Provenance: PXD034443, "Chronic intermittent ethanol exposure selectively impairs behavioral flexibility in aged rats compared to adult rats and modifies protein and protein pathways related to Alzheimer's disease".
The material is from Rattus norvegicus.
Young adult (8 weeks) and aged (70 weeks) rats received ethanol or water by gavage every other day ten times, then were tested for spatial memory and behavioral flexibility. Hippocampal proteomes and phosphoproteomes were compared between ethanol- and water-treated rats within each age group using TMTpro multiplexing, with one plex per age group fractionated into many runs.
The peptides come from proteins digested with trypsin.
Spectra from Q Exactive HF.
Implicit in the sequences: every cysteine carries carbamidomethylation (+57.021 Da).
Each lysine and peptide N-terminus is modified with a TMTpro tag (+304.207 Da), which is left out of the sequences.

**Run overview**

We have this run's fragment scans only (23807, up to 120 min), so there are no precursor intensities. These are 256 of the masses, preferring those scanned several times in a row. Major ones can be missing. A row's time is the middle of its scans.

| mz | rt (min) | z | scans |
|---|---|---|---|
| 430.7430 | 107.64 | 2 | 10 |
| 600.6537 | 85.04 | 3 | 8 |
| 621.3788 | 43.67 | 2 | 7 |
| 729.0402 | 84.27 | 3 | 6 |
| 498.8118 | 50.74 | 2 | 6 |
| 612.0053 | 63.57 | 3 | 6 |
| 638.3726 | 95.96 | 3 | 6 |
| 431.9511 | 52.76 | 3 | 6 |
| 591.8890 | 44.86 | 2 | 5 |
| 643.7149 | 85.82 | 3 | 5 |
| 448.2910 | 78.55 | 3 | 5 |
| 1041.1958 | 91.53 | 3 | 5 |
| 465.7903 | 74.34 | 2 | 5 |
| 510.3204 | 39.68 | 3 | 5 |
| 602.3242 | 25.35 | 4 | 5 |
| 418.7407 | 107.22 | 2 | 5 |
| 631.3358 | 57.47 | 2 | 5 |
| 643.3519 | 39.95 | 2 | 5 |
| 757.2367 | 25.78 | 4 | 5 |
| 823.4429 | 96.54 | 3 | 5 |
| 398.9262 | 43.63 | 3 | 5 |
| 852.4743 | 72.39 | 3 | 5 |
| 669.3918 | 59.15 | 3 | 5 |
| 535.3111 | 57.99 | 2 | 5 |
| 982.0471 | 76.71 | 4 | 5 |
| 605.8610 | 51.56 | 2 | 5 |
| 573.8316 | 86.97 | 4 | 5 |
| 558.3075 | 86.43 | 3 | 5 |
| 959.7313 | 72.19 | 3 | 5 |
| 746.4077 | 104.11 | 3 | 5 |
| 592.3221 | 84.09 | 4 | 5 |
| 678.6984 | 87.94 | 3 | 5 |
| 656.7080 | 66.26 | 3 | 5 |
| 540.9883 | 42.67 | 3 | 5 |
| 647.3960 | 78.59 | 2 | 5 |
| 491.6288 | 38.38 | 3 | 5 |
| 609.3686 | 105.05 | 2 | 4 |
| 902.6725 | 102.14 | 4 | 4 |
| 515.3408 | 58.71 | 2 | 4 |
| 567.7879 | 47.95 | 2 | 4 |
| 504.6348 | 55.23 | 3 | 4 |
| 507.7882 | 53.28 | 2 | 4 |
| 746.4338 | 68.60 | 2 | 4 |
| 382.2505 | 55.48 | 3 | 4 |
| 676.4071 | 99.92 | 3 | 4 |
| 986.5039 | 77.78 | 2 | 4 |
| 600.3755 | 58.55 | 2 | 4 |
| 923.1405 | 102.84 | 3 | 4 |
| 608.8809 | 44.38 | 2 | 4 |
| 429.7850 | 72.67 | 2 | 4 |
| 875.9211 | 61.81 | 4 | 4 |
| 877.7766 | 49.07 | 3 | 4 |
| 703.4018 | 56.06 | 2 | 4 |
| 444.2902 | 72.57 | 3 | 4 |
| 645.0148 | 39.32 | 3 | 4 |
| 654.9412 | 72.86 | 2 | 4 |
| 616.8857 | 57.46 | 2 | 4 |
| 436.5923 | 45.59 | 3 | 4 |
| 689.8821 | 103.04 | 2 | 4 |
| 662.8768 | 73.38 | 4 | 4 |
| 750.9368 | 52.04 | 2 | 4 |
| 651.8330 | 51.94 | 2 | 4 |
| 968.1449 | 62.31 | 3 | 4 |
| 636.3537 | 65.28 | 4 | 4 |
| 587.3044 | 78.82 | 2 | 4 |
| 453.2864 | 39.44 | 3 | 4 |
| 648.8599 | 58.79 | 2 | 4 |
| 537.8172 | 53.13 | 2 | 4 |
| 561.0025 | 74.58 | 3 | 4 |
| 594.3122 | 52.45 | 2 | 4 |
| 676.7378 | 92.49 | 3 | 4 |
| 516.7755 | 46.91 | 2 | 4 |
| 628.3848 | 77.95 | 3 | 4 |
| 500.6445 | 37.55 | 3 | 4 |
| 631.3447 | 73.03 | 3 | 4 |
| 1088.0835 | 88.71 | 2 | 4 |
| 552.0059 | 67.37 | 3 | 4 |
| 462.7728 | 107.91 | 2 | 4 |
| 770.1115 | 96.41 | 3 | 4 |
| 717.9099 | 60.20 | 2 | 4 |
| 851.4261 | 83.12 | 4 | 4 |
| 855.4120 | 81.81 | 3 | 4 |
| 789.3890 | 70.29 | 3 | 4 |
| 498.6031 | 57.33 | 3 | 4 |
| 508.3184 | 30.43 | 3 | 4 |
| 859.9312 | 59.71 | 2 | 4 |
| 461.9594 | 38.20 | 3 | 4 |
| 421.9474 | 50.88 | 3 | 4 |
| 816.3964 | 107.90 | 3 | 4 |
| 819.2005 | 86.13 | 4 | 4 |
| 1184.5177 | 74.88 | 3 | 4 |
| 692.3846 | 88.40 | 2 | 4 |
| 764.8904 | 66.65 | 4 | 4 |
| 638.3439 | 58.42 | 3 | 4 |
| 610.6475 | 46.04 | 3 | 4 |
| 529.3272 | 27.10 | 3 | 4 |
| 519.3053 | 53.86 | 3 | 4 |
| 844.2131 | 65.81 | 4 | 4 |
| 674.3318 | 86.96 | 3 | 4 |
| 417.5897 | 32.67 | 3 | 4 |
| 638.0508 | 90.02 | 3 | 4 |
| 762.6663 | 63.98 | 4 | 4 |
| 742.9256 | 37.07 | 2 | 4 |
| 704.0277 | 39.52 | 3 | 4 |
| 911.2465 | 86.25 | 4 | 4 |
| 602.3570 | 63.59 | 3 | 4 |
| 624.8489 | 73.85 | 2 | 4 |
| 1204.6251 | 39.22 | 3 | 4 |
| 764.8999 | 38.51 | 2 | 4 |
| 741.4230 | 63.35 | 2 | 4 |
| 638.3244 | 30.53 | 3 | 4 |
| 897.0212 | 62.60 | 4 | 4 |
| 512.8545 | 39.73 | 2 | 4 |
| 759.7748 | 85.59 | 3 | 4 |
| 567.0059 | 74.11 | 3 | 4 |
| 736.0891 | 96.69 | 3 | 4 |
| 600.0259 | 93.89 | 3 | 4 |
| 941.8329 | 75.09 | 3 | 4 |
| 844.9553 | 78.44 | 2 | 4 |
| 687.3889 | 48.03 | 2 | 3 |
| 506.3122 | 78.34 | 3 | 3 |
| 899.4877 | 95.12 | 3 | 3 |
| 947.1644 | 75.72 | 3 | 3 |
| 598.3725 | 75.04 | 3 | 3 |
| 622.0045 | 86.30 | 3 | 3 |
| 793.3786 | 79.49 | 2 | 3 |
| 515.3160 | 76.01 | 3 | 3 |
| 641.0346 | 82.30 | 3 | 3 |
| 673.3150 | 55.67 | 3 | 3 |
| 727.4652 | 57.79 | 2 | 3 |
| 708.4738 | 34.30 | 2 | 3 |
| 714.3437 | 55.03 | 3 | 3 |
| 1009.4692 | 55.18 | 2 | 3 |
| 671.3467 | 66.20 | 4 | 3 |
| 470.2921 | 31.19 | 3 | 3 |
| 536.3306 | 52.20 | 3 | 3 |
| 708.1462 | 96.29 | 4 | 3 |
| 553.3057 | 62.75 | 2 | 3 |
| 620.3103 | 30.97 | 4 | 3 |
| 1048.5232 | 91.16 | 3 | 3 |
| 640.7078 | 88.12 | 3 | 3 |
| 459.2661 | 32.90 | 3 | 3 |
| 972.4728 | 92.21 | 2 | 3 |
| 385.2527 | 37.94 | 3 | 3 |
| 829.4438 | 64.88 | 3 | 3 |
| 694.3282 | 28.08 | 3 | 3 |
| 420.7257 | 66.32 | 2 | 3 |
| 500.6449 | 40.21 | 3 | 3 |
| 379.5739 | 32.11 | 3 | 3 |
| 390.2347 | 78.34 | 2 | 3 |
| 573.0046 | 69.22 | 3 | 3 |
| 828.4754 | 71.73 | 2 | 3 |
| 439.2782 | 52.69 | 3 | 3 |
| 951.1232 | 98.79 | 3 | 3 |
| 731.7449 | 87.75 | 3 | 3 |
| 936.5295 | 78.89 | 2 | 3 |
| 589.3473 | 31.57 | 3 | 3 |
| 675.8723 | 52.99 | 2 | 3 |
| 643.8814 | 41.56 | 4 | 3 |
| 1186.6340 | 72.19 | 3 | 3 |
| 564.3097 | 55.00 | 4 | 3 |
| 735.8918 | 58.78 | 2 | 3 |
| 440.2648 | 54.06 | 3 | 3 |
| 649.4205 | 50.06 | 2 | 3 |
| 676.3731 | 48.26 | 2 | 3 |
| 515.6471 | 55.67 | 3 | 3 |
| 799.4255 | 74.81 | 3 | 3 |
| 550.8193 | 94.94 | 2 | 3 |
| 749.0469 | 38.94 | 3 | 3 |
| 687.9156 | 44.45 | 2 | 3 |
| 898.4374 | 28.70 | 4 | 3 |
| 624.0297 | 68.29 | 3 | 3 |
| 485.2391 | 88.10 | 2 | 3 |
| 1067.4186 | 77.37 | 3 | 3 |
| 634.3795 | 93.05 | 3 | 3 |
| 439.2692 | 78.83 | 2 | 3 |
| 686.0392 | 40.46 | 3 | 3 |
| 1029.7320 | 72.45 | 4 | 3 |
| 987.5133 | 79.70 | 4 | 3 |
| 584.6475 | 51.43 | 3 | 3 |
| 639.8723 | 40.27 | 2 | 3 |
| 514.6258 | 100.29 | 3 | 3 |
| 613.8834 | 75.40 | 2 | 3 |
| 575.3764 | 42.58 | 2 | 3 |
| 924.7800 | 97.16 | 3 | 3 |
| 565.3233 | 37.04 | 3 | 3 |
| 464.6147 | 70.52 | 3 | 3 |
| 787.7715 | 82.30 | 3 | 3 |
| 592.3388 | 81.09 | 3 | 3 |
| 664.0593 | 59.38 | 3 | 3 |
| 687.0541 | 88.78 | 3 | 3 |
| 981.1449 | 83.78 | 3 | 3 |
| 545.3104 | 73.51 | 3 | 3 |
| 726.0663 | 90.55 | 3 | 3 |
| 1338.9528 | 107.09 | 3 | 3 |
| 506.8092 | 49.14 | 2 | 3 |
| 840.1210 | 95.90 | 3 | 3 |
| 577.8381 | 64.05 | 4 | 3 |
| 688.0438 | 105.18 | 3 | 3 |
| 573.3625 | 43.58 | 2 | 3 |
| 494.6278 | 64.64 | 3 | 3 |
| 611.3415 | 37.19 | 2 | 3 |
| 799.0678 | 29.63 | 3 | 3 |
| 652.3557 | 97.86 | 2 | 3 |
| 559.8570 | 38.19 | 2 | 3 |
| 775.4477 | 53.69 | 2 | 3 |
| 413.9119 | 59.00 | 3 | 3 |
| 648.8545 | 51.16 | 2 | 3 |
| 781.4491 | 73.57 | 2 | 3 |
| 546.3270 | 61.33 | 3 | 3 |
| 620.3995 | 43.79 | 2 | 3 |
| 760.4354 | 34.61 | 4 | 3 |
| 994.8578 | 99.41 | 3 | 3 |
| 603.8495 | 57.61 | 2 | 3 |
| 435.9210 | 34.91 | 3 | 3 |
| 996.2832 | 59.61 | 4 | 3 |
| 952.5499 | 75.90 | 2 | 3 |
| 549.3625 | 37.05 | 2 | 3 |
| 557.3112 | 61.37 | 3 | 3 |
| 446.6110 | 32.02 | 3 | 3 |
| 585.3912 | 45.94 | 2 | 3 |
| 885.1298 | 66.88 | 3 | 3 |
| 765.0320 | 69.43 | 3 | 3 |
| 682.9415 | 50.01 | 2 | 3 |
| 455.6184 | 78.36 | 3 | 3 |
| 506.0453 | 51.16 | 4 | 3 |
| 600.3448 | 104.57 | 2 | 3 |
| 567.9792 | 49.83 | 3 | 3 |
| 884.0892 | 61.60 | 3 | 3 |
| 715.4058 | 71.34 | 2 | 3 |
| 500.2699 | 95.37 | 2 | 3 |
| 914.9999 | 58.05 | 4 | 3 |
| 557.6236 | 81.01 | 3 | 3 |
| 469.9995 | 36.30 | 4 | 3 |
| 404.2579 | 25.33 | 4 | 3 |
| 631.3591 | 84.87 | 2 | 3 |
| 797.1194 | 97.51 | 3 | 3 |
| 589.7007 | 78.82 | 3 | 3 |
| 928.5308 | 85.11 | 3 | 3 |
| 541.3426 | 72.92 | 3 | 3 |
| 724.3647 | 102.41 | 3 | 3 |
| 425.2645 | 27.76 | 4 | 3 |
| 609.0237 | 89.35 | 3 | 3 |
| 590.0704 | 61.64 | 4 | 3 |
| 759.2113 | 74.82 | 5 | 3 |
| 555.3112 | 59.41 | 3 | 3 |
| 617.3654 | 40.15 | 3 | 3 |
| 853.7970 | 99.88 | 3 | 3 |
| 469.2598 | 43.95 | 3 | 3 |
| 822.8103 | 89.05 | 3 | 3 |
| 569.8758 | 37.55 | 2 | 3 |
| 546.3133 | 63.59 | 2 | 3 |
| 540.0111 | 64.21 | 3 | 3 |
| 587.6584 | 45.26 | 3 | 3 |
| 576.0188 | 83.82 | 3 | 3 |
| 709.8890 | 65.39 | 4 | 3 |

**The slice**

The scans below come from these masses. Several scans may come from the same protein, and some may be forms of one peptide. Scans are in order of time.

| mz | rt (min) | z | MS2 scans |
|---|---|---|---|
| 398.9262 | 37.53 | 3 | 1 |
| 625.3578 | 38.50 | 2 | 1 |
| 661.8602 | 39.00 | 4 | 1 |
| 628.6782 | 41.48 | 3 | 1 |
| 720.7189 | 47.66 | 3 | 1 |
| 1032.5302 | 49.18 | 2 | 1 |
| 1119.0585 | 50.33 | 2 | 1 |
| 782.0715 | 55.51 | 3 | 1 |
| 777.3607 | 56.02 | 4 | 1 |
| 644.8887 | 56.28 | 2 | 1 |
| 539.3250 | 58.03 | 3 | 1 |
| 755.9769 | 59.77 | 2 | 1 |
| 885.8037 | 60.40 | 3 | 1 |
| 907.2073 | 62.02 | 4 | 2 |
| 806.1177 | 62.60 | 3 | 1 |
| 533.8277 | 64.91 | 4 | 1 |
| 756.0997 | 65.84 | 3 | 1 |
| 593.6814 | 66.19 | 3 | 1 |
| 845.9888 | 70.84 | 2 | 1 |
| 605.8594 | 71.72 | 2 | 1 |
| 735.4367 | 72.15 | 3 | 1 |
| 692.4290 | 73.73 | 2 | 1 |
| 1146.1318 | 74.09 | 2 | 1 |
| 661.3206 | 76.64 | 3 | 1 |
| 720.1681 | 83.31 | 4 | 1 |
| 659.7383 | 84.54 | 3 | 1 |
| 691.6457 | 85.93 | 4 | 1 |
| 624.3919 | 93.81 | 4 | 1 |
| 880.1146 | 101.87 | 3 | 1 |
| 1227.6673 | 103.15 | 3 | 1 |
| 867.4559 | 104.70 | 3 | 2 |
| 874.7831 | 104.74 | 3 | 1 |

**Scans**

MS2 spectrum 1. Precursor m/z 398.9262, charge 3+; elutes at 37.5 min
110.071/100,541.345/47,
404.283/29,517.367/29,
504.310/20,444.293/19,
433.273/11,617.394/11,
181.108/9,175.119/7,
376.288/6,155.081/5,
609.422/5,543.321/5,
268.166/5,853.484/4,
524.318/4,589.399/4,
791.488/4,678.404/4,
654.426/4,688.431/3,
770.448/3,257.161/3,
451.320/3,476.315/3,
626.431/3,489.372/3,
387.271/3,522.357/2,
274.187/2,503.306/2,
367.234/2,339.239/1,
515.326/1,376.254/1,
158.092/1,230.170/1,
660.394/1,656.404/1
Possible identities:
1) VLHPGIVR: very high, 99%
Annotation: 110.071 is imm H, 155.081 is int(PG), 158.092 is y1-NH3, 175.119 is y1, 257.161 is y2-NH3, 268.166 is int(PGI), 274.187 is y2, 367.234 is b4-H2O++, 376.288 is a1, 387.271 is y3, 404.283 is b1, 444.293 is y4, 489.372 is a2, 517.367 is b2, 524.318 is y5-NH3, 541.345 is y5, 626.431 is a3, 654.426 is b3, 678.404 is y6, 791.488 is y7

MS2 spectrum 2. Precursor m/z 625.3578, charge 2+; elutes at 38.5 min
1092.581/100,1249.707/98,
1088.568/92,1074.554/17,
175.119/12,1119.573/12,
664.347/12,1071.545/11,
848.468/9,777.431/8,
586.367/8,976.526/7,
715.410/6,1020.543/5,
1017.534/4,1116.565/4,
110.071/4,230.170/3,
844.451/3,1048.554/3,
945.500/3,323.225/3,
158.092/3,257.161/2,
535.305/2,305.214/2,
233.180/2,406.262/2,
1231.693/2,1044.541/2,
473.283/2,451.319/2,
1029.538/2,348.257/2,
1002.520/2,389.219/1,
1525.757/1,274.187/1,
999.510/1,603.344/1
Possible identities:
1) TEELAQVR: very high, 99%
Annotation: 158.092 is y1-NH3, 175.119 is y1, 257.161 is y2-NH3, 274.187 is y2, 305.214 is whole tag, 406.262 is b1, 473.283 is y4, 535.305 is b2, 586.367 is y5, 664.347 is b3, 715.410 is y6, 777.431 is b4, 844.451 is y7, 848.468 is b5, 976.526 is b6, 1249.707 is prec

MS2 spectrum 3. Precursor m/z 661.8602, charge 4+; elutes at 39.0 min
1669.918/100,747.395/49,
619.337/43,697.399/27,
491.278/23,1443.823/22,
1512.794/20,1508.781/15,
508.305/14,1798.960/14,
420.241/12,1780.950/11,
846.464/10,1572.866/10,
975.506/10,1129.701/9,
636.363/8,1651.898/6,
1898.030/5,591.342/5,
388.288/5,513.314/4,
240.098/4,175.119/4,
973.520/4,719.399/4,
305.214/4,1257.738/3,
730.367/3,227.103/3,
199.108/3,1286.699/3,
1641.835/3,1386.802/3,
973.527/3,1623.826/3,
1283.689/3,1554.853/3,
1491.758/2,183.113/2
Possible identities:
1) DAQQVEPEGQEKPSPAAVR: very high, 99%
Annotation: 175.119 is y1, 199.108 is int(EP-CO), 227.103 is int(EP), 305.214 is whole tag, 420.241 is b1, 491.278 is b2, 513.314 is y5, 591.342 is a3, 619.337 is b3, 697.399 is y7, 719.399 is a4, 730.367 is b4-NH3, 747.395 is b4, 846.464 is b5, 973.527 is int(PEGQEK), 975.506 is b6, 1129.701 is y8, 1386.802 is y10, 1443.823 is y11, 1554.853 is y12-H2O, 1572.866 is y12, 1651.898 is y13-H2O, 1669.918 is y13, 1780.950 is y14-H2O, 1798.960 is y14, 1898.030 is y15

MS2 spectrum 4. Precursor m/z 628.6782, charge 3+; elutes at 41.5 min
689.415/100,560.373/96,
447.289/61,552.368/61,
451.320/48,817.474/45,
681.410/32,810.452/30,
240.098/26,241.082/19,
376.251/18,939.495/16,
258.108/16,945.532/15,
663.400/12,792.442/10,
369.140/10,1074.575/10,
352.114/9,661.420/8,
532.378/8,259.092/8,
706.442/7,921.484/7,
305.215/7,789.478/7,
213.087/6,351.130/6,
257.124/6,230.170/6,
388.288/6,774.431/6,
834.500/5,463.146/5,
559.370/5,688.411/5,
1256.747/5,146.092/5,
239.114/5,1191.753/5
Possible identities:
1) AALEQQEEETK: very high, 99%
Annotation: 240.098 is int(EQ-H2O), 241.082 is int(EE-H2O), 257.124 is int(QQ), 258.108 is int(EQ), 259.092 is int(EE), 305.215 is whole tag, 376.251 is b1, 447.289 is b2, 451.320 is y1, 532.378 is a3, 552.368 is y2, 560.373 is b3, 661.420 is a4, 663.400 is y3-H2O, 681.410 is y3, 689.415 is b4, 789.478 is a5, 792.442 is y4-H2O, 810.452 is y4, 817.474 is b5, 921.484 is y5-H2O, 939.495 is y5, 945.532 is b6, 1074.575 is b7

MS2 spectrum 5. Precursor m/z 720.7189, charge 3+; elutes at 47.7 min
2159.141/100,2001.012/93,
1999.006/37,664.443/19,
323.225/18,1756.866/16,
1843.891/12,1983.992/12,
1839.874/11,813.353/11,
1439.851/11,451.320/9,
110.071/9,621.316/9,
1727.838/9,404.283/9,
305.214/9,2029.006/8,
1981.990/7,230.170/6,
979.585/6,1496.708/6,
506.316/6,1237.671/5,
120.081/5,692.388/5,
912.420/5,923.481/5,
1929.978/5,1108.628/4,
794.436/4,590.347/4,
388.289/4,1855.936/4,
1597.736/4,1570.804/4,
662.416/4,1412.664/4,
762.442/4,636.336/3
Possible identities:
1) VGEGFEEETVDGRK: very high, 99%
Annotation: 120.081 is imm F, 305.214 is whole tag, 404.283 is b1, 451.320 is y1, 590.347 is b3, 664.443 is y3, 762.442 is y4-NH3, 794.436 is b5, 923.481 is b6, 979.585 is y6, 1108.628 is y7, 1237.671 is y8, 1496.708 is b11, 1570.804 is y11, 1756.866 is y13

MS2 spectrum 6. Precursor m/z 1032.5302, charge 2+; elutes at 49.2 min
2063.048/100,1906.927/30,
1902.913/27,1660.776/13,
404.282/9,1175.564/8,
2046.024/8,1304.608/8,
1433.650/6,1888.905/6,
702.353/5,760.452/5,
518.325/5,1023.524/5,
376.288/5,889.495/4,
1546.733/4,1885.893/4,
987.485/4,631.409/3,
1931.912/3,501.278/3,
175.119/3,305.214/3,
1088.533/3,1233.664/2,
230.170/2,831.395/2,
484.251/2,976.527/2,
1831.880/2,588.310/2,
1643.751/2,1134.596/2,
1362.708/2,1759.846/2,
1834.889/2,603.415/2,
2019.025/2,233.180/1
Possible identities:
1) VNLEESTGVENSPTGAR: very high, 99%
Annotation: 175.119 is y1, 305.214 is whole tag, 376.288 is a1, 404.282 is b1, 484.251 is y5-NH3, 501.278 is y5, 518.325 is b2, 588.310 is y6, 603.415 is a3, 631.409 is b3, 702.353 is y7, 760.452 is b4, 831.395 is y8, 889.495 is b5, 976.527 is b6, 987.485 is y10, 1023.524 is prec-H2O++, 1088.533 is y11, 1134.596 is b8, 1175.564 is y12, 1233.664 is b9, 1304.608 is y13, 1362.708 is b10, 1433.650 is y14, 1546.733 is y15, 1643.751 is y16-NH3, 1660.776 is y16

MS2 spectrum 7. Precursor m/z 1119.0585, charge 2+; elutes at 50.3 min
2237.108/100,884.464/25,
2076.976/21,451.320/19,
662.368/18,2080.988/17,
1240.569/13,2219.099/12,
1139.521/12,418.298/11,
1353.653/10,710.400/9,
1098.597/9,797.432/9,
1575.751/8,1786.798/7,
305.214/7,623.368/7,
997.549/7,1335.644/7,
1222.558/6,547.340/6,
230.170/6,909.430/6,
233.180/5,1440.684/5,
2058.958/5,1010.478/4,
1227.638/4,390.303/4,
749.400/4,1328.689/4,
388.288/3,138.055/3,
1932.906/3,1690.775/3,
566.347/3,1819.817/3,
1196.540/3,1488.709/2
Possible identities:
1) LEDSCTETISSSGDK: very high, 99%
Annotation: 305.214 is whole tag, 390.303 is a1, 418.298 is b1, 451.320 is y1, 547.340 is b2, 566.347 is y2, 623.368 is y3, 662.368 is b3, 710.400 is y4, 749.400 is b4, 797.432 is y5, 884.464 is y6, 909.430 is b5, 997.549 is y7, 1010.478 is b6, 1098.597 is y8, 1139.521 is b7, 1222.558 is b8-H2O, 1227.638 is y9, 1240.569 is b8, 1328.689 is y10, 1335.644 is b9-H2O, 1353.653 is b9, 1440.684 is b10, 1488.709 is y11, 1575.751 is y12, 1690.775 is y13, 1786.798 is b14, 1819.817 is y14, 2237.108 is prec

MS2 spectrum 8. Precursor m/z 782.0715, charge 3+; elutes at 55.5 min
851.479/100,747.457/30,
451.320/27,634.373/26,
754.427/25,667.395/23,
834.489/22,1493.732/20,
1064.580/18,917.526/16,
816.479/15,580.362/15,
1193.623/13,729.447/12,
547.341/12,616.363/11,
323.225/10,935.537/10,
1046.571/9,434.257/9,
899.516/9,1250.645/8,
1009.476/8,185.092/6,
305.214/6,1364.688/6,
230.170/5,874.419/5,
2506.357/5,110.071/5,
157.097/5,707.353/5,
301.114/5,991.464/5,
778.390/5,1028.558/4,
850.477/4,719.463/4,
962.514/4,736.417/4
Possible identities:
1) ELSLSTEEGNEPSSEK: very high, 99%
Annotation: 157.097 is int(PS-CO), 185.092 is int(PS), 301.114 is int(EGN), 305.214 is whole tag, 434.257 is b1, 451.320 is y1, 547.341 is b2, 580.362 is y2, 616.363 is b3-H2O, 634.373 is b3, 667.395 is y3, 719.463 is a4, 729.447 is b4-H2O, 736.417 is y4-H2O, 747.457 is b4, 754.427 is y4, 816.479 is b5-H2O, 834.489 is b5, 851.479 is y5, 917.526 is b6-H2O, 935.537 is b6, 962.514 is y6-H2O, 1046.571 is b7-H2O, 1064.580 is b7, 1193.623 is b8, 1250.645 is b9, 1364.688 is b10, 1493.732 is b11

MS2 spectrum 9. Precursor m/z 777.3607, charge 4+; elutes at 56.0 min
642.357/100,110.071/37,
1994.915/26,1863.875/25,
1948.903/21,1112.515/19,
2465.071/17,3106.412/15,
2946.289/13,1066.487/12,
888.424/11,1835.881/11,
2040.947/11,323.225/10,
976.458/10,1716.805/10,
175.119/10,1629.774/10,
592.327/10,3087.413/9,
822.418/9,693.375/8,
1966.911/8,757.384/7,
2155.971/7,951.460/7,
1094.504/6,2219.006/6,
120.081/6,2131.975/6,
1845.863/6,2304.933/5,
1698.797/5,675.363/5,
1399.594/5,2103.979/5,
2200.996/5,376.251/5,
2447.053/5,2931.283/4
Possible identities: unassigned

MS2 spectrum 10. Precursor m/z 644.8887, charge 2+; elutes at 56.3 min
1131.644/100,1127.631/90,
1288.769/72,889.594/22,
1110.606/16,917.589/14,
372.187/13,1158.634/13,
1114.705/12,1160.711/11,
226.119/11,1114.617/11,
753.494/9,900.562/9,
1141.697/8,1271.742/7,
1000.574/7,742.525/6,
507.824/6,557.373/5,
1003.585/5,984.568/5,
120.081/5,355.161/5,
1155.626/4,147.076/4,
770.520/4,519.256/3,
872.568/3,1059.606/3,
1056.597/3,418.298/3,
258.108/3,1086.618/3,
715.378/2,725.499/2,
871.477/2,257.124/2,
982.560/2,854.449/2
Possible identities:
1) IRPVFPQQ: very high, 99%
Annotation: 120.081 is imm F, 147.076 is y1, 257.124 is y2-H2O, 258.108 is y2-NH3, 355.161 is y3-NH3, 372.187 is y3, 418.298 is b1, 507.824 is b6++, 519.256 is y4, 557.373 is b2-NH3, 715.378 is y6, 742.525 is a4, 753.494 is b4-NH3, 770.520 is b4, 854.449 is y7-NH3, 871.477 is y7, 889.594 is a5, 900.562 is b5-NH3, 917.589 is b5, 1288.769 is prec

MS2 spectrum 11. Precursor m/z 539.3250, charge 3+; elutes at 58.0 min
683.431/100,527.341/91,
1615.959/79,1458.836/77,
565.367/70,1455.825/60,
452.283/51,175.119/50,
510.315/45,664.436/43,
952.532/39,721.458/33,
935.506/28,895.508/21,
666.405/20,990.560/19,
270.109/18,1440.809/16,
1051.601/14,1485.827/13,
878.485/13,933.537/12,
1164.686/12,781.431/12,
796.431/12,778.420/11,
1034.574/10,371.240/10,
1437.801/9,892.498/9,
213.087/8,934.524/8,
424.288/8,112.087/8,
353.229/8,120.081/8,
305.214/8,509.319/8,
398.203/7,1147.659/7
Possible identities:
1) FLVGPDGVPVRR: very high, 99%
Annotation: 112.087 is imm R-NH3, 120.081 is imm F, 175.119 is y1, 213.087 is int(PD), 270.109 is int(GPD), 305.214 is whole tag, 353.229 is int(PVR), 424.288 is a1, 452.283 is b1, 510.315 is y4-NH3, 527.341 is y4, 565.367 is b2, 664.436 is b3, 666.405 is y6-NH3, 683.431 is y6, 721.458 is b4, 781.431 is y7-NH3, 878.485 is y8-NH3, 895.508 is y8, 933.537 is b6, 934.524 is y9-H2O, 935.506 is y9-NH3, 952.532 is y9, 990.560 is b7, 1034.574 is y10-NH3, 1051.601 is y10, 1147.659 is y11-NH3, 1164.686 is y11, 1615.959 is prec

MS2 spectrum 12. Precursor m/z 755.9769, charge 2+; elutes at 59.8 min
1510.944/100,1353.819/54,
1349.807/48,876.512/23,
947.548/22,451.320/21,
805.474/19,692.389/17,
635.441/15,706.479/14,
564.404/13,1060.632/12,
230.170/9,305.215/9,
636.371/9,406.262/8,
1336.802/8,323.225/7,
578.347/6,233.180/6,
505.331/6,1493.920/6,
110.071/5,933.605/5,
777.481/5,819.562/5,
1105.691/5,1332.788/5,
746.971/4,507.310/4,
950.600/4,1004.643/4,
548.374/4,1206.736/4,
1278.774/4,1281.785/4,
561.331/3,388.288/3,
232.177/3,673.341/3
Possible identities:
1) TTANLAALK: very high, 99%
Annotation: 305.215 is whole tag, 406.262 is b1, 451.320 is y1, 507.310 is b2, 564.404 is y2, 578.347 is b3, 635.441 is y3, 692.389 is b4, 706.479 is y4, 746.971 is prec-H2O++, 777.481 is a5, 805.474 is b5, 819.562 is y5, 876.512 is b6, 933.605 is y6, 947.548 is b7, 1004.643 is y7, 1060.632 is b8, 1105.691 is y8, 1510.944 is prec

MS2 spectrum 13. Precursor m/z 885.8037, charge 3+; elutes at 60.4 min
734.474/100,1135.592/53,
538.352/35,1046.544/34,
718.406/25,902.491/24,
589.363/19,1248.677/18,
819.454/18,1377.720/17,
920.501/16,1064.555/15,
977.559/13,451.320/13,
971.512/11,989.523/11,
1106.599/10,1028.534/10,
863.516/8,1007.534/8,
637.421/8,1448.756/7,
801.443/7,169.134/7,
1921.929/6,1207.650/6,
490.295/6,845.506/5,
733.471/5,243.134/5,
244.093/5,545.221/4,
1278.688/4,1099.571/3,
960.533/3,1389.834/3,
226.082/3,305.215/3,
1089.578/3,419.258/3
Possible identities: no reliable match

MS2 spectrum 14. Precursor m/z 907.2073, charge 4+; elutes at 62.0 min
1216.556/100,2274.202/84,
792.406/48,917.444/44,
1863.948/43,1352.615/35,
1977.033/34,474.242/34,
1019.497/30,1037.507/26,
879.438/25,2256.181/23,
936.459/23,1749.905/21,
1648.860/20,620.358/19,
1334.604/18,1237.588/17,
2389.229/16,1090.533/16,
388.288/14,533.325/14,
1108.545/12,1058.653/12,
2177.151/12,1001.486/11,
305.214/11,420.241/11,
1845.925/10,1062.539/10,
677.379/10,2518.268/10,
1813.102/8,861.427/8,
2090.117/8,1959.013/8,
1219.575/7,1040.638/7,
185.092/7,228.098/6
Possible identities:
1) DLSGDSGTAEDPSLLNTKPSDGGTLDGNQR: very high, 99%
Annotation: 185.092 is int(PS), 305.214 is whole tag, 420.241 is b1, 474.242 is y4, 533.325 is b2, 620.358 is b3, 677.379 is b4, 792.406 is b5, 861.427 is b6-H2O, 879.438 is b6, 917.444 is y9, 936.459 is b7, 1019.497 is b8-H2O, 1037.507 is b8, 1090.533 is b9-H2O, 1108.545 is b9, 1216.556 is y12, 1219.575 is b10-H2O, 1237.588 is b10, 1334.604 is b11-H2O, 1352.615 is b11, 1648.860 is y13, 1749.905 is y14, 1845.925 is y15-H2O, 1863.948 is y15, 1959.013 is y16-H2O, 1977.033 is y16, 2090.117 is y17, 2177.151 is y18, 2256.181 is y19-H2O, 2274.202 is y19, 2389.229 is y20, 2518.268 is y21

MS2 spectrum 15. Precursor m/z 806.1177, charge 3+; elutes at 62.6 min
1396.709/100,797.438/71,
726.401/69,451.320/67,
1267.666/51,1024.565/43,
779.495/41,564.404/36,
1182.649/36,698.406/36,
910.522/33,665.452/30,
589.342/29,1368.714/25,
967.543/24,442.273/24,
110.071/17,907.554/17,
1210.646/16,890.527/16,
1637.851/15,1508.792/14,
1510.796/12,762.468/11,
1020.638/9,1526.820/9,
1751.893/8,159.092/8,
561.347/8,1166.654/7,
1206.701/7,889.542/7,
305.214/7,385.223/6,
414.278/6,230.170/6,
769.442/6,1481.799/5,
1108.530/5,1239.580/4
Possible identities:
1) HFHALGGWGELQNTIK: very high, 99%
Annotation: 110.071 is imm H, 159.092 is imm W, 305.214 is whole tag, 414.278 is a1, 442.273 is b1, 451.320 is y1, 561.347 is a2, 564.404 is y2, 589.342 is b2, 665.452 is y3, 698.406 is a3, 726.401 is b3, 762.468 is y4-NH3, 769.442 is a4, 779.495 is y4, 797.438 is b4, 889.542 is y5-H2O, 890.527 is y5-NH3, 907.554 is y5, 910.522 is b5, 967.543 is b6, 1020.638 is y6, 1024.565 is b7, 1182.649 is a8, 1206.701 is y8, 1210.646 is b8, 1267.666 is b9, 1368.714 is a10, 1396.709 is b10, 1637.851 is b12, 1751.893 is b13

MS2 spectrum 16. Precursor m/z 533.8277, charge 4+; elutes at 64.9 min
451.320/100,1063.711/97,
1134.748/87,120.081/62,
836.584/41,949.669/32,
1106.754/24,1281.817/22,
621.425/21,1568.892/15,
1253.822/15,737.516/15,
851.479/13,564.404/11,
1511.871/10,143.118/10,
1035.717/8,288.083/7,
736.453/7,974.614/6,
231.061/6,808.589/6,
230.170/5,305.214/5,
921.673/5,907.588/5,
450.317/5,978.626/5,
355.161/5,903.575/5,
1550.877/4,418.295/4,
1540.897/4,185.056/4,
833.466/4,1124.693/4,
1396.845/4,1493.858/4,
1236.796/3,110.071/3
Possible identities:
1) KVINAFDDGLK: very high, 99%
Annotation: 120.081 is imm F, 231.061 is int(DD), 288.083 is int(DDG), 305.214 is whole tag, 451.320 is y1, 564.404 is y2, 621.425 is y3, 736.453 is y4, 737.516 is b1, 808.589 is a2, 833.466 is y5-H2O, 836.584 is b2, 851.479 is y5, 921.673 is a3, 949.669 is b3, 1035.717 is a4, 1063.711 is b4, 1106.754 is a5, 1134.748 is b5, 1253.822 is a6, 1281.817 is b6, 1396.845 is b7, 1493.858 is b8-H2O, 1511.871 is b8, 1540.897 is a9, 1550.877 is b9-H2O, 1568.892 is b9

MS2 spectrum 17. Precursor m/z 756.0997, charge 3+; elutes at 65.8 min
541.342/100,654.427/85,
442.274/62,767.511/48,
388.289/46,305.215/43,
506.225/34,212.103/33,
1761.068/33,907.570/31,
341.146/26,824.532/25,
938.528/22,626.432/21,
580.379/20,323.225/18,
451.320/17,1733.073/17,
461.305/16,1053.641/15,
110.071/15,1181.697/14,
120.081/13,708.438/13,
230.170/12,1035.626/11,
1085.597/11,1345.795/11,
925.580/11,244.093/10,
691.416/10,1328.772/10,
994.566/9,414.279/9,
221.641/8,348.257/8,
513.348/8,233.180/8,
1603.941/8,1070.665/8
Possible identities:
1) HVILGTQQFKPNEF: very high, 99%
Annotation: 110.071 is imm H, 120.081 is imm F, 212.103 is int(PN), 221.641 is b1++, 244.093 is int(NE), 305.215 is whole tag, 341.146 is int(PNE), 414.279 is a1, 442.274 is b1, 506.225 is y4, 513.348 is a2, 541.342 is b2, 580.379 is int(FK), 626.432 is a3, 654.427 is b3, 708.438 is int(QFK), 767.511 is b4, 824.532 is b5, 907.570 is b6-H2O, 925.580 is b6, 938.528 is y5, 1035.626 is b7-H2O, 1053.641 is b7, 1085.597 is y6, 1181.697 is b8, 1328.772 is b9, 1733.073 is a10, 1761.068 is b10

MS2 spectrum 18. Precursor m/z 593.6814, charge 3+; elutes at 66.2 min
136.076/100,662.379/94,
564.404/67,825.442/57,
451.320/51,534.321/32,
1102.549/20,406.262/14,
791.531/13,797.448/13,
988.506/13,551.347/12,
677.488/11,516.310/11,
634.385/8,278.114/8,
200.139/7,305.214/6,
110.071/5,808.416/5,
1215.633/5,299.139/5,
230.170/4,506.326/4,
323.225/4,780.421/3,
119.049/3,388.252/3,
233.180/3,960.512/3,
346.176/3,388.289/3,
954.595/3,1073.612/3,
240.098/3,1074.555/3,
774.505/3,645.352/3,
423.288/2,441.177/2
Possible identities:
1) TQQYYNILK: very high, 99%
Annotation: 136.076 is imm Y, 278.114 is int(YN), 305.214 is whole tag, 406.262 is b1, 441.177 is int(YYN), 451.320 is y1, 506.326 is a2, 516.310 is b2-H2O, 534.321 is b2, 564.404 is y2, 634.385 is a3, 645.352 is b3-NH3, 662.379 is b3, 677.488 is y3, 774.505 is y4-NH3, 791.531 is y4, 797.448 is a4, 808.416 is b4-NH3, 825.442 is b4, 954.595 is y5, 960.512 is a5, 988.506 is b5, 1074.555 is a6, 1102.549 is b6, 1215.633 is b7

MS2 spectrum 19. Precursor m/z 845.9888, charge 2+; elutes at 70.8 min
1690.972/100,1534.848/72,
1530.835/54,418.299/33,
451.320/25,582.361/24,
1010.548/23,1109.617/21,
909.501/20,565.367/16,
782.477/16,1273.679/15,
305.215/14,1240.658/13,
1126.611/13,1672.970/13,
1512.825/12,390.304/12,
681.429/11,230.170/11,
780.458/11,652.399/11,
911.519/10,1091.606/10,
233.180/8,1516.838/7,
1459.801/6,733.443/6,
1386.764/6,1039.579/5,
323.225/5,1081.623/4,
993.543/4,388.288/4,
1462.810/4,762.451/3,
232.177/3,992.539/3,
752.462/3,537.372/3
Possible identities:
1) LFSQETVMK: very high, 99%
Annotation: 305.215 is whole tag, 390.304 is a1, 418.299 is b1, 451.320 is y1, 537.372 is a2, 565.367 is b2, 582.361 is y2, 652.399 is b3, 681.429 is y3, 752.462 is a4, 762.451 is b4-H2O, 780.458 is b4, 782.477 is y4, 909.501 is b5, 911.519 is y5, 992.539 is b6-H2O, 993.543 is b6-H2O 13C, 1010.548 is b6, 1039.579 is y6, 1081.623 is a7, 1091.606 is b7-H2O, 1109.617 is b7, 1126.611 is y7, 1240.658 is b8, 1273.679 is y8, 1690.972 is prec

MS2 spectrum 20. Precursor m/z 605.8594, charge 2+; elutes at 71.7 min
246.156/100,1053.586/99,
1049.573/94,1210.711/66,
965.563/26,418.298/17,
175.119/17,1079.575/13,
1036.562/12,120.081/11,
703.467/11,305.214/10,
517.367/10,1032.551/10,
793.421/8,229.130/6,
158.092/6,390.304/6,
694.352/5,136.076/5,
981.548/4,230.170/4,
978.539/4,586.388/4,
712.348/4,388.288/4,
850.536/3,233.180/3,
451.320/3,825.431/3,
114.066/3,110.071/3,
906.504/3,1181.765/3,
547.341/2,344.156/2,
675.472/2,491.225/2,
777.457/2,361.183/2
Possible identities:
1) LVSVFDAR: very high, 99%
Annotation: 120.081 is imm F, 158.092 is y1-NH3, 175.119 is y1, 229.130 is y2-NH3, 246.156 is y2, 305.214 is whole tag, 344.156 is y3-NH3, 361.183 is y3, 390.304 is a1, 418.298 is b1, 491.225 is y4-NH3, 517.367 is b2, 586.388 is b3-H2O, 675.472 is a4, 694.352 is y6, 703.467 is b4, 793.421 is y7, 850.536 is b5, 965.563 is b6, 1210.711 is prec

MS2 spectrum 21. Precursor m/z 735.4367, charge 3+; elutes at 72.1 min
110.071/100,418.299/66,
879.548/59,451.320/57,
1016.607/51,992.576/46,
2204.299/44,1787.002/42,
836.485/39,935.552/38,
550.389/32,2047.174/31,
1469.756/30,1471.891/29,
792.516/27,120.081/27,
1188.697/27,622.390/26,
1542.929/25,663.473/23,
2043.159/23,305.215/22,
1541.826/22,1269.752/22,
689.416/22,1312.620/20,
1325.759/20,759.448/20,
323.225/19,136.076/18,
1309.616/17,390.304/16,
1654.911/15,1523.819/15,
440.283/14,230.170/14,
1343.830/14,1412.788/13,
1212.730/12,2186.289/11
Possible identities:
1) LPSSFVGPVHSELVK: very high, 99%
Annotation: 110.071 is imm H, 120.081 is imm F, 305.215 is whole tag, 390.304 is a1, 418.299 is b1, 451.320 is y1, 550.389 is y2, 663.473 is y3, 689.416 is b4, 792.516 is y4, 836.485 is b5, 879.548 is y5, 935.552 is b6, 992.576 is b7, 1016.607 is y6, 1188.697 is b9, 1212.730 is y8, 1269.752 is y9, 1325.759 is b10, 1412.788 is b11, 1523.819 is b12-H2O, 1541.826 is b12, 1654.911 is b13, 1787.002 is y14, 2204.299 is prec

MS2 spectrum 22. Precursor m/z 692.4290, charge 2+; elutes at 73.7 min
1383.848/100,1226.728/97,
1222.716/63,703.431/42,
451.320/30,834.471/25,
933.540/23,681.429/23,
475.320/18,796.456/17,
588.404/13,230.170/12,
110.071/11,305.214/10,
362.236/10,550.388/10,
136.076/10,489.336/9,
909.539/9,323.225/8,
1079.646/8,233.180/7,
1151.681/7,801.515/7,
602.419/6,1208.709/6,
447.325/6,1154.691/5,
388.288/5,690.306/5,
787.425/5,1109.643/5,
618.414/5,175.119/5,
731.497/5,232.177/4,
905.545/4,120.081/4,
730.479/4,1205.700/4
Possible identities:
1) GLIDMVK: very high, 99%
Annotation: 305.214 is whole tag, 362.236 is b1, 447.325 is a2, 451.320 is y1, 475.320 is b2, 550.388 is y2, 588.404 is b3, 681.429 is y3, 703.431 is b4, 796.456 is y4, 834.471 is b5, 905.545 is a6, 909.539 is y5, 933.540 is b6, 1383.848 is prec

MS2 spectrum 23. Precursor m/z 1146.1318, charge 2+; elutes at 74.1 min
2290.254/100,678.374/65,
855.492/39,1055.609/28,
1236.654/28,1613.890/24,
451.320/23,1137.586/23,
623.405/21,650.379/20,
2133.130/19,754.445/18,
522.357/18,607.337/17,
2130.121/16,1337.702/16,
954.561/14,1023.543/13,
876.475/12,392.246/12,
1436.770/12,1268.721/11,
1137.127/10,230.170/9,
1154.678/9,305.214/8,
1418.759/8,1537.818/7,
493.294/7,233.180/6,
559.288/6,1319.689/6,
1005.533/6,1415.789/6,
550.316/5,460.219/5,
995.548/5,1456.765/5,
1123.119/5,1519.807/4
Possible identities:
1) STGGAPTFNVTVTMTAK: very high, 99%
Annotation: 305.214 is whole tag, 392.246 is b1, 451.320 is y1, 460.219 is int(PTFN), 493.294 is b2, 522.357 is y2, 550.316 is b3, 559.288 is int(PTFNV), 607.337 is b4, 623.405 is y3, 650.379 is a5, 678.374 is b5, 754.445 is y4, 855.492 is y5, 876.475 is b7, 954.561 is y6, 995.548 is a8, 1005.533 is b8-H2O, 1023.543 is b8, 1055.609 is y7, 1137.127 is prec-H2O++, 1137.586 is b9, 1154.678 is y8, 1236.654 is b10, 1268.721 is y9, 1319.689 is b11-H2O, 1337.702 is b11, 1415.789 is y10, 1418.759 is b12-H2O, 1436.770 is b12, 1519.807 is b13-H2O, 1537.818 is b13, 1613.890 is y12

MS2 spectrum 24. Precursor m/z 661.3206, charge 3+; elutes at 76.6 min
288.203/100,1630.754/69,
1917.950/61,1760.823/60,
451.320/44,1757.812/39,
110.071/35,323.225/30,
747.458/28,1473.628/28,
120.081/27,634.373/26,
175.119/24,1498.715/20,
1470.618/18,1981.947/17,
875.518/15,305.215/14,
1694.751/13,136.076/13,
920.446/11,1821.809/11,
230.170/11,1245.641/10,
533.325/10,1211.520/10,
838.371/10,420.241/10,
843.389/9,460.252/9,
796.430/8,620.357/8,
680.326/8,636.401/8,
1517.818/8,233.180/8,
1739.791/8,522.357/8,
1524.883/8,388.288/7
Possible identities:
1) DSLLQDGEFTM[Oxidation]DLR with a sodium ion in place of a proton (+21.982 Da) (unlocalised): very low, 30%
Annotation: 120.081 is imm F, 175.119 is y1, 288.203 is y2, 305.215 is whole tag, 420.241 is b1, 620.357 is b3, 920.446 is y8-CH4SO, 1498.715 is y13-CH4SO, 1630.754 is b12-CH4SO, 1694.751 is b12, 1981.947 is prec

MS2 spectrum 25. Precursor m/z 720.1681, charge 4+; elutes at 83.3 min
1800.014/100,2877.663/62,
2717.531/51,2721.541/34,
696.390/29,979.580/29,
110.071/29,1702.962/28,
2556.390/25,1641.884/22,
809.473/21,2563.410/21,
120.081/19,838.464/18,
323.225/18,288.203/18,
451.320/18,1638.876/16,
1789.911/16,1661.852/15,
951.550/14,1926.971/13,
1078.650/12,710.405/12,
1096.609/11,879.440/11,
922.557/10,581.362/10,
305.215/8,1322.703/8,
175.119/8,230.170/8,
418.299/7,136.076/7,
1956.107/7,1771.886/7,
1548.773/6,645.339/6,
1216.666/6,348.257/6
Possible identities:
1) LYDILGVPPGASENELKK with a sodium ion in place of a proton (+21.982 Da); the site is not settled: high, 90%
Annotation: 136.076 is imm Y, 305.215 is whole tag, 418.299 is b1, 451.320 is y1, 581.362 is b2, 696.390 is b3, 809.473 is b4, 922.557 is b5, 979.580 is b6, 1078.650 is b7, 1638.876 is b13, 1702.962 is y10, 1800.014 is y11, 1956.107 is y13, 2877.663 is prec

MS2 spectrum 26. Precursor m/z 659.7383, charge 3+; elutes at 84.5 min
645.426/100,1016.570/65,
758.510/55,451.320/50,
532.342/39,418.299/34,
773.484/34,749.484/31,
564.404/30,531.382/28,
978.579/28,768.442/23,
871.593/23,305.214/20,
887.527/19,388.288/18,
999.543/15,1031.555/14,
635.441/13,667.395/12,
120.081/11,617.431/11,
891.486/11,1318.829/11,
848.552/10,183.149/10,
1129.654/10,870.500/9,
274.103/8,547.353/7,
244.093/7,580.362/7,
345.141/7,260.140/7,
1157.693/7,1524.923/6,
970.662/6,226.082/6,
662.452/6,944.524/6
Possible identities:
1) ILNQNELVNALK: very high, 99%
Annotation: 226.082 is int(NE-H2O), 244.093 is int(NE), 305.214 is whole tag, 418.299 is b1, 451.320 is y1, 531.382 is b2, 564.404 is y2, 617.431 is a3, 635.441 is y3, 645.426 is b3, 749.484 is y4, 773.484 is b4, 848.552 is y5, 870.500 is b5-NH3, 887.527 is b5, 999.543 is b6-NH3, 1016.570 is b6, 1129.654 is b7

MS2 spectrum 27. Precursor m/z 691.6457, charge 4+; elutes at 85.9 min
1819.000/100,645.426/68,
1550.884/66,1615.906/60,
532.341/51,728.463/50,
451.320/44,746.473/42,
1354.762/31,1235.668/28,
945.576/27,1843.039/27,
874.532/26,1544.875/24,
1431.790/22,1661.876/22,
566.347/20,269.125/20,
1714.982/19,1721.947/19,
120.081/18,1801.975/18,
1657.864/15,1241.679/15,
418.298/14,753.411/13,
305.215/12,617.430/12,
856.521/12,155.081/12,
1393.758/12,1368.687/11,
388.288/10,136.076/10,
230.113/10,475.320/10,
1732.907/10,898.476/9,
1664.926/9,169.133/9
Possible identities: no reliable match

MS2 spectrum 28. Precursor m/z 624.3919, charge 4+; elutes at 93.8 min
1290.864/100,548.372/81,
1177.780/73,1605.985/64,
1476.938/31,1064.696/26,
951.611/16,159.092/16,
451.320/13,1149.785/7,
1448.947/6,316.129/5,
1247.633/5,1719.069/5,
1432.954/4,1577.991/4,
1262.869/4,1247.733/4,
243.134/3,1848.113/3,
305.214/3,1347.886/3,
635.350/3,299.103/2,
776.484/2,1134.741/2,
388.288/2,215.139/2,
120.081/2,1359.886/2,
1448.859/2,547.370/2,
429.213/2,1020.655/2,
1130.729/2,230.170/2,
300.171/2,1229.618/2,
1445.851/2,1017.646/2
Possible identities:
1) KVDLIIWEIEVPK: very high, 99%
Annotation: 159.092 is imm W, 215.139 is int(EI-CO), 243.134 is int(EI), 300.171 is int(IW), 305.214 is whole tag, 316.129 is int(WE), 429.213 is int(IWE), 451.320 is y1, 548.372 is y2, 776.484 is y4, 951.611 is b3, 1064.696 is b4, 1149.785 is a5, 1177.780 is b5, 1262.869 is a6, 1290.864 is b6, 1448.947 is a7, 1476.938 is b7, 1577.991 is a8, 1605.985 is b8, 1719.069 is b9, 1848.113 is b10

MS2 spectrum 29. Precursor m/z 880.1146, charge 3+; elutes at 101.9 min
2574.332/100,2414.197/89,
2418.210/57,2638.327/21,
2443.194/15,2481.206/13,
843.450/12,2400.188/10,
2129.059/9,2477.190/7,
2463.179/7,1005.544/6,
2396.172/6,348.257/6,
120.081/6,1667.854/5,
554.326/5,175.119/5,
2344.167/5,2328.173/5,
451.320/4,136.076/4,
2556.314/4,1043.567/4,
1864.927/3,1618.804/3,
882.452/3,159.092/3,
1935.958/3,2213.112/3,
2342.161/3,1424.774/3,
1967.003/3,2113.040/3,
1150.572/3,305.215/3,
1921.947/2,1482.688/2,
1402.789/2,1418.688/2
Possible identities:
1) GM[Oxidation]YGIENEVFLSLPCILNAR with a sodium ion in place of a proton (+21.982 Da); the site is not settled: low, 40%
Annotation: 120.081 is imm F, 136.076 is imm Y, 175.119 is y1, 305.215 is whole tag, 843.450 is y7, 1043.567 is y9, 1402.789 is y12, 1418.688 is b10-CH4SO, 1482.688 is b10, 1618.804 is b12-CH4SO, 1667.854 is y14, 1967.003 is y17, 2113.040 is y18-NH3, 2213.112 is y19-CH4SO, 2638.327 is prec

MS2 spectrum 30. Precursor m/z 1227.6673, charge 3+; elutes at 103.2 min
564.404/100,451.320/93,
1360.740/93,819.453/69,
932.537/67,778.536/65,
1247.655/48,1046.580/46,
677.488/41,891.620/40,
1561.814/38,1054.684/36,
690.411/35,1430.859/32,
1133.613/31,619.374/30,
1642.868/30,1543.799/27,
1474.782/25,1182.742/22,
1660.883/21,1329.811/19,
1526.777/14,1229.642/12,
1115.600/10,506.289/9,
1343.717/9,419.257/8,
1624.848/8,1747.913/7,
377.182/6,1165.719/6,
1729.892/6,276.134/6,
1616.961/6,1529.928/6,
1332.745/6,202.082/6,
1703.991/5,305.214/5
Possible identities:
1) NSIAELNSNINSVSETSSVTFQYLTLLK: very high, 99%
Annotation: 202.082 is int(NS), 276.134 is int(FQ), 305.214 is whole tag, 377.182 is int(TFQ), 419.257 is b1, 451.320 is y1, 506.289 is b2, 564.404 is y2, 619.374 is b3, 677.488 is y3, 690.411 is b4, 778.536 is y4, 819.453 is b5, 891.620 is y5, 932.537 is b6, 1046.580 is b7, 1054.684 is y6, 1115.600 is b8-H2O, 1133.613 is b8, 1165.719 is y7-NH3, 1182.742 is y7, 1229.642 is b9-H2O, 1247.655 is b9, 1329.811 is y8, 1332.745 is a10, 1343.717 is b10-NH3, 1360.740 is b10, 1430.859 is y9, 1474.782 is b11, 1529.928 is y10, 1543.799 is b12-H2O, 1561.814 is b12, 1616.961 is y11, 1642.868 is b13-H2O, 1660.883 is b13, 1703.991 is y12, 1729.892 is b14-H2O, 1747.913 is b14

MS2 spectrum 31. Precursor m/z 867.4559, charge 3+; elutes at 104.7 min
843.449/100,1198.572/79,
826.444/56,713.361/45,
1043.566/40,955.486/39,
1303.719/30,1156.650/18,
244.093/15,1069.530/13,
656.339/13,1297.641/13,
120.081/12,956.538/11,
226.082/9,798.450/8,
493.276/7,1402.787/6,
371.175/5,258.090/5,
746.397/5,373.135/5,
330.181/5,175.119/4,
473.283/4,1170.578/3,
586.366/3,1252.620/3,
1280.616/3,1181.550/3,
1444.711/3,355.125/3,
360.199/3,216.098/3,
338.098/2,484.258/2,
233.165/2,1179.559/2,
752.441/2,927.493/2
Possible identities:
1) GMYGIENEVFLSLPCILNAR: very high, 99%
Annotation: 120.081 is imm F, 175.119 is y1, 216.098 is int(EN-CO), 226.082 is int(EN-H2O), 244.093 is int(EN), 258.090 is int(PC), 355.125 is int(ENE-H2O), 360.199 is y3, 371.175 is int(LPC), 373.135 is int(ENE), 473.283 is y4, 484.258 is int(LPCI), 493.276 is b2, 586.366 is y5, 656.339 is b3, 713.361 is b4, 746.397 is y6, 798.450 is a5, 826.444 is b5, 843.449 is y7, 927.493 is a6, 955.486 is b6, 956.538 is y8, 1043.566 is y9, 1069.530 is b7, 1156.650 is y10, 1170.578 is a8, 1181.550 is b8-NH3, 1198.572 is b8, 1280.616 is b9-NH3, 1297.641 is b9, 1303.719 is y11, 1402.787 is y12, 1444.711 is b10

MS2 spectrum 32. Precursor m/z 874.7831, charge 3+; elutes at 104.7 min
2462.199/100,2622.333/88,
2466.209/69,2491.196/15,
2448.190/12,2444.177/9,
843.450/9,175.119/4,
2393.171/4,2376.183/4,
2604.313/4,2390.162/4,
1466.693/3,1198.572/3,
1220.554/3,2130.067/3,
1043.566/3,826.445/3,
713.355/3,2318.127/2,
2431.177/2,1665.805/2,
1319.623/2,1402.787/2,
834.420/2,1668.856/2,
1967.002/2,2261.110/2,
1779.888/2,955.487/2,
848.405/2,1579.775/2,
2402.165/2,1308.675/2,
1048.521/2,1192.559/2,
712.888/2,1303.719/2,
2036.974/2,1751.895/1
Against scan 31, the neutral mass is about 21.98 Da heavier. The peaks in common include scan 31's b4, b5, b6, y1, y7, y9, y11 and y12. Shifted by that mass: that scan's b8 to 1220.554, b9 to 1319.623, b10 to 1466.693.
Possible identities:
1) GMYGIENEVFLSLPCILNAR, carrying a sodium ion in place of a proton (+21.982 Da) at an undetermined site: high, 90%
Annotation: 175.119 is y1, 713.355 is b4, 826.445 is b5, 843.450 is y7, 955.487 is b6, 1043.566 is y9, 1192.559 is a8, 1220.554 is b8, 1303.719 is y11, 1319.623 is b9, 1402.787 is y12, 1466.693 is b10, 1579.775 is b11, 1751.895 is a13, 1779.888 is b13, 1967.002 is y17, 2036.974 is b15, 2130.067 is y18, 2261.110 is y19, 2431.177 is b19-NH3, 2622.333 is prec

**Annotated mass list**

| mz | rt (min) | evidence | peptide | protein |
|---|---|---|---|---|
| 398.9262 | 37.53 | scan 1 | VLHPGIVR | Rdh14 |
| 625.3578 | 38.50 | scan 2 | TEELAQVR | Kank4 |
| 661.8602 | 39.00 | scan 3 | DAQQVEPEGQEKPSPAAVR | Prrc2c |
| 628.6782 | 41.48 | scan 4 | AALEQQEEETK | Kank4 |
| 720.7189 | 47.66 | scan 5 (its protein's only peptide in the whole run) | VGEGFEEETVDGRK | Crabp1 (rests on one peptide) |
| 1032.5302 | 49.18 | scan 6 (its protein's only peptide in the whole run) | VNLEESTGVENSPTGAR | Scfd1 (rests on one peptide) |
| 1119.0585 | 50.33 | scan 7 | LEDSCTETISSSGDK | Akap1 |
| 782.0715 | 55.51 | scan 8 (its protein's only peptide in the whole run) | ELSLSTEEGNEPSSEK | Hivep2 (rests on one peptide) |
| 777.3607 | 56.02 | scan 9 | unknown | - |
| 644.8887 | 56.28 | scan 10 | IRPVFPQQ | Fgb |
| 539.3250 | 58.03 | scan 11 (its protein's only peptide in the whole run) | FLVGPDGVPVRR | Gpx1 (rests on one peptide) |
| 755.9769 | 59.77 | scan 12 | TTANLAALK | Ythdc2 |
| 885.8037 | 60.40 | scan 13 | unknown | - |
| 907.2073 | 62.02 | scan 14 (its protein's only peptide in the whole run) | DLSGDSGTAEDPSLLNTKPSDGGTLDGNQR | Ogfr (rests on one peptide) |
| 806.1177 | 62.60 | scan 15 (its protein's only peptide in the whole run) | HFHALGGWGELQNTIK | Lta4h (rests on one peptide) |
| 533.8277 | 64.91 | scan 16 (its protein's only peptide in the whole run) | KVINAFDDGLK | Hbb-b1 (rests on one peptide) |
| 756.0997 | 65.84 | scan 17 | HVILGTQQFKPNEF | Eif3d |
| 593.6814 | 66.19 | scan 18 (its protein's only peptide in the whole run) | TQQYYNILK | Acsf2 (rests on one peptide) |
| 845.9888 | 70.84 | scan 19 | LFSQETVMK | Apmap |
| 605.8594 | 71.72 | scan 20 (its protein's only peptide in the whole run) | LVSVFDAR | Hecw2 (rests on one peptide) |
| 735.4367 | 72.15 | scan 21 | LPSSFVGPVHSELVK | Akap1 |
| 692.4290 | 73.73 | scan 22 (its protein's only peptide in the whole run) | GLIDMVK | Abca1 (rests on one peptide) |
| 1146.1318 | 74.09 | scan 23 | STGGAPTFNVTVTMTAK | Pfn1 |
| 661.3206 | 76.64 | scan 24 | DSLLQDGEFTM[Oxidation]DLR and a sodium ion in place of a proton (+21.982 Da), position not fixed by the fragments (only a guess) | Pfn1, if the peptide is right |
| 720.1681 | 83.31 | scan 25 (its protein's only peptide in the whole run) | LYDILGVPPGASENELKK with a sodium ion in place of a proton (+21.982 Da); the site is not settled | Dnaja2 (rests on one peptide) |
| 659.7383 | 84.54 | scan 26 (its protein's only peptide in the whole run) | ILNQNELVNALK | Eogt (rests on one peptide) |
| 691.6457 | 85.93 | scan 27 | unknown | - |
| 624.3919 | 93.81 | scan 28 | KVDLIIWEIEVPK | Akap1 |
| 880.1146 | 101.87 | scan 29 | GM[Oxidation]YGIENEVFLSLPCILNAR + a sodium ion in place of a proton (+21.982 Da) (site open) (only a guess) | Ldhb, if the peptide is right |
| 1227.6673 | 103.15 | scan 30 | NSIAELNSNINSVSETSSVTFQYLTLLK | Fgb |
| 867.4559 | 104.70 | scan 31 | GMYGIENEVFLSLPCILNAR | Ldhb |
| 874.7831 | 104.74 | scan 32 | GMYGIENEVFLSLPCILNAR and a sodium ion in place of a proton (+21.982 Da), position not fixed by the fragments | Ldhb |

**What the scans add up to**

- Scans 2 and 4: 2 peptides of KN motif and ankyrin repeat domains 4 (Kank4, D4A6X3). These scans cover residues 373-391 of its 1020 residues.
- Scans 7, 21 and 28: 3 peptides of A-kinase anchor protein 1, mitochondrial (Akap1, O88884). These scans cover residues 256-270, 467-481 and 555-567 of its 854 residues.
- Scans 10 and 30: 2 peptides of Fibrinogen beta chain (Fgb, P14480). These scans cover residues 113-140 and 472-479 of its 479 residues.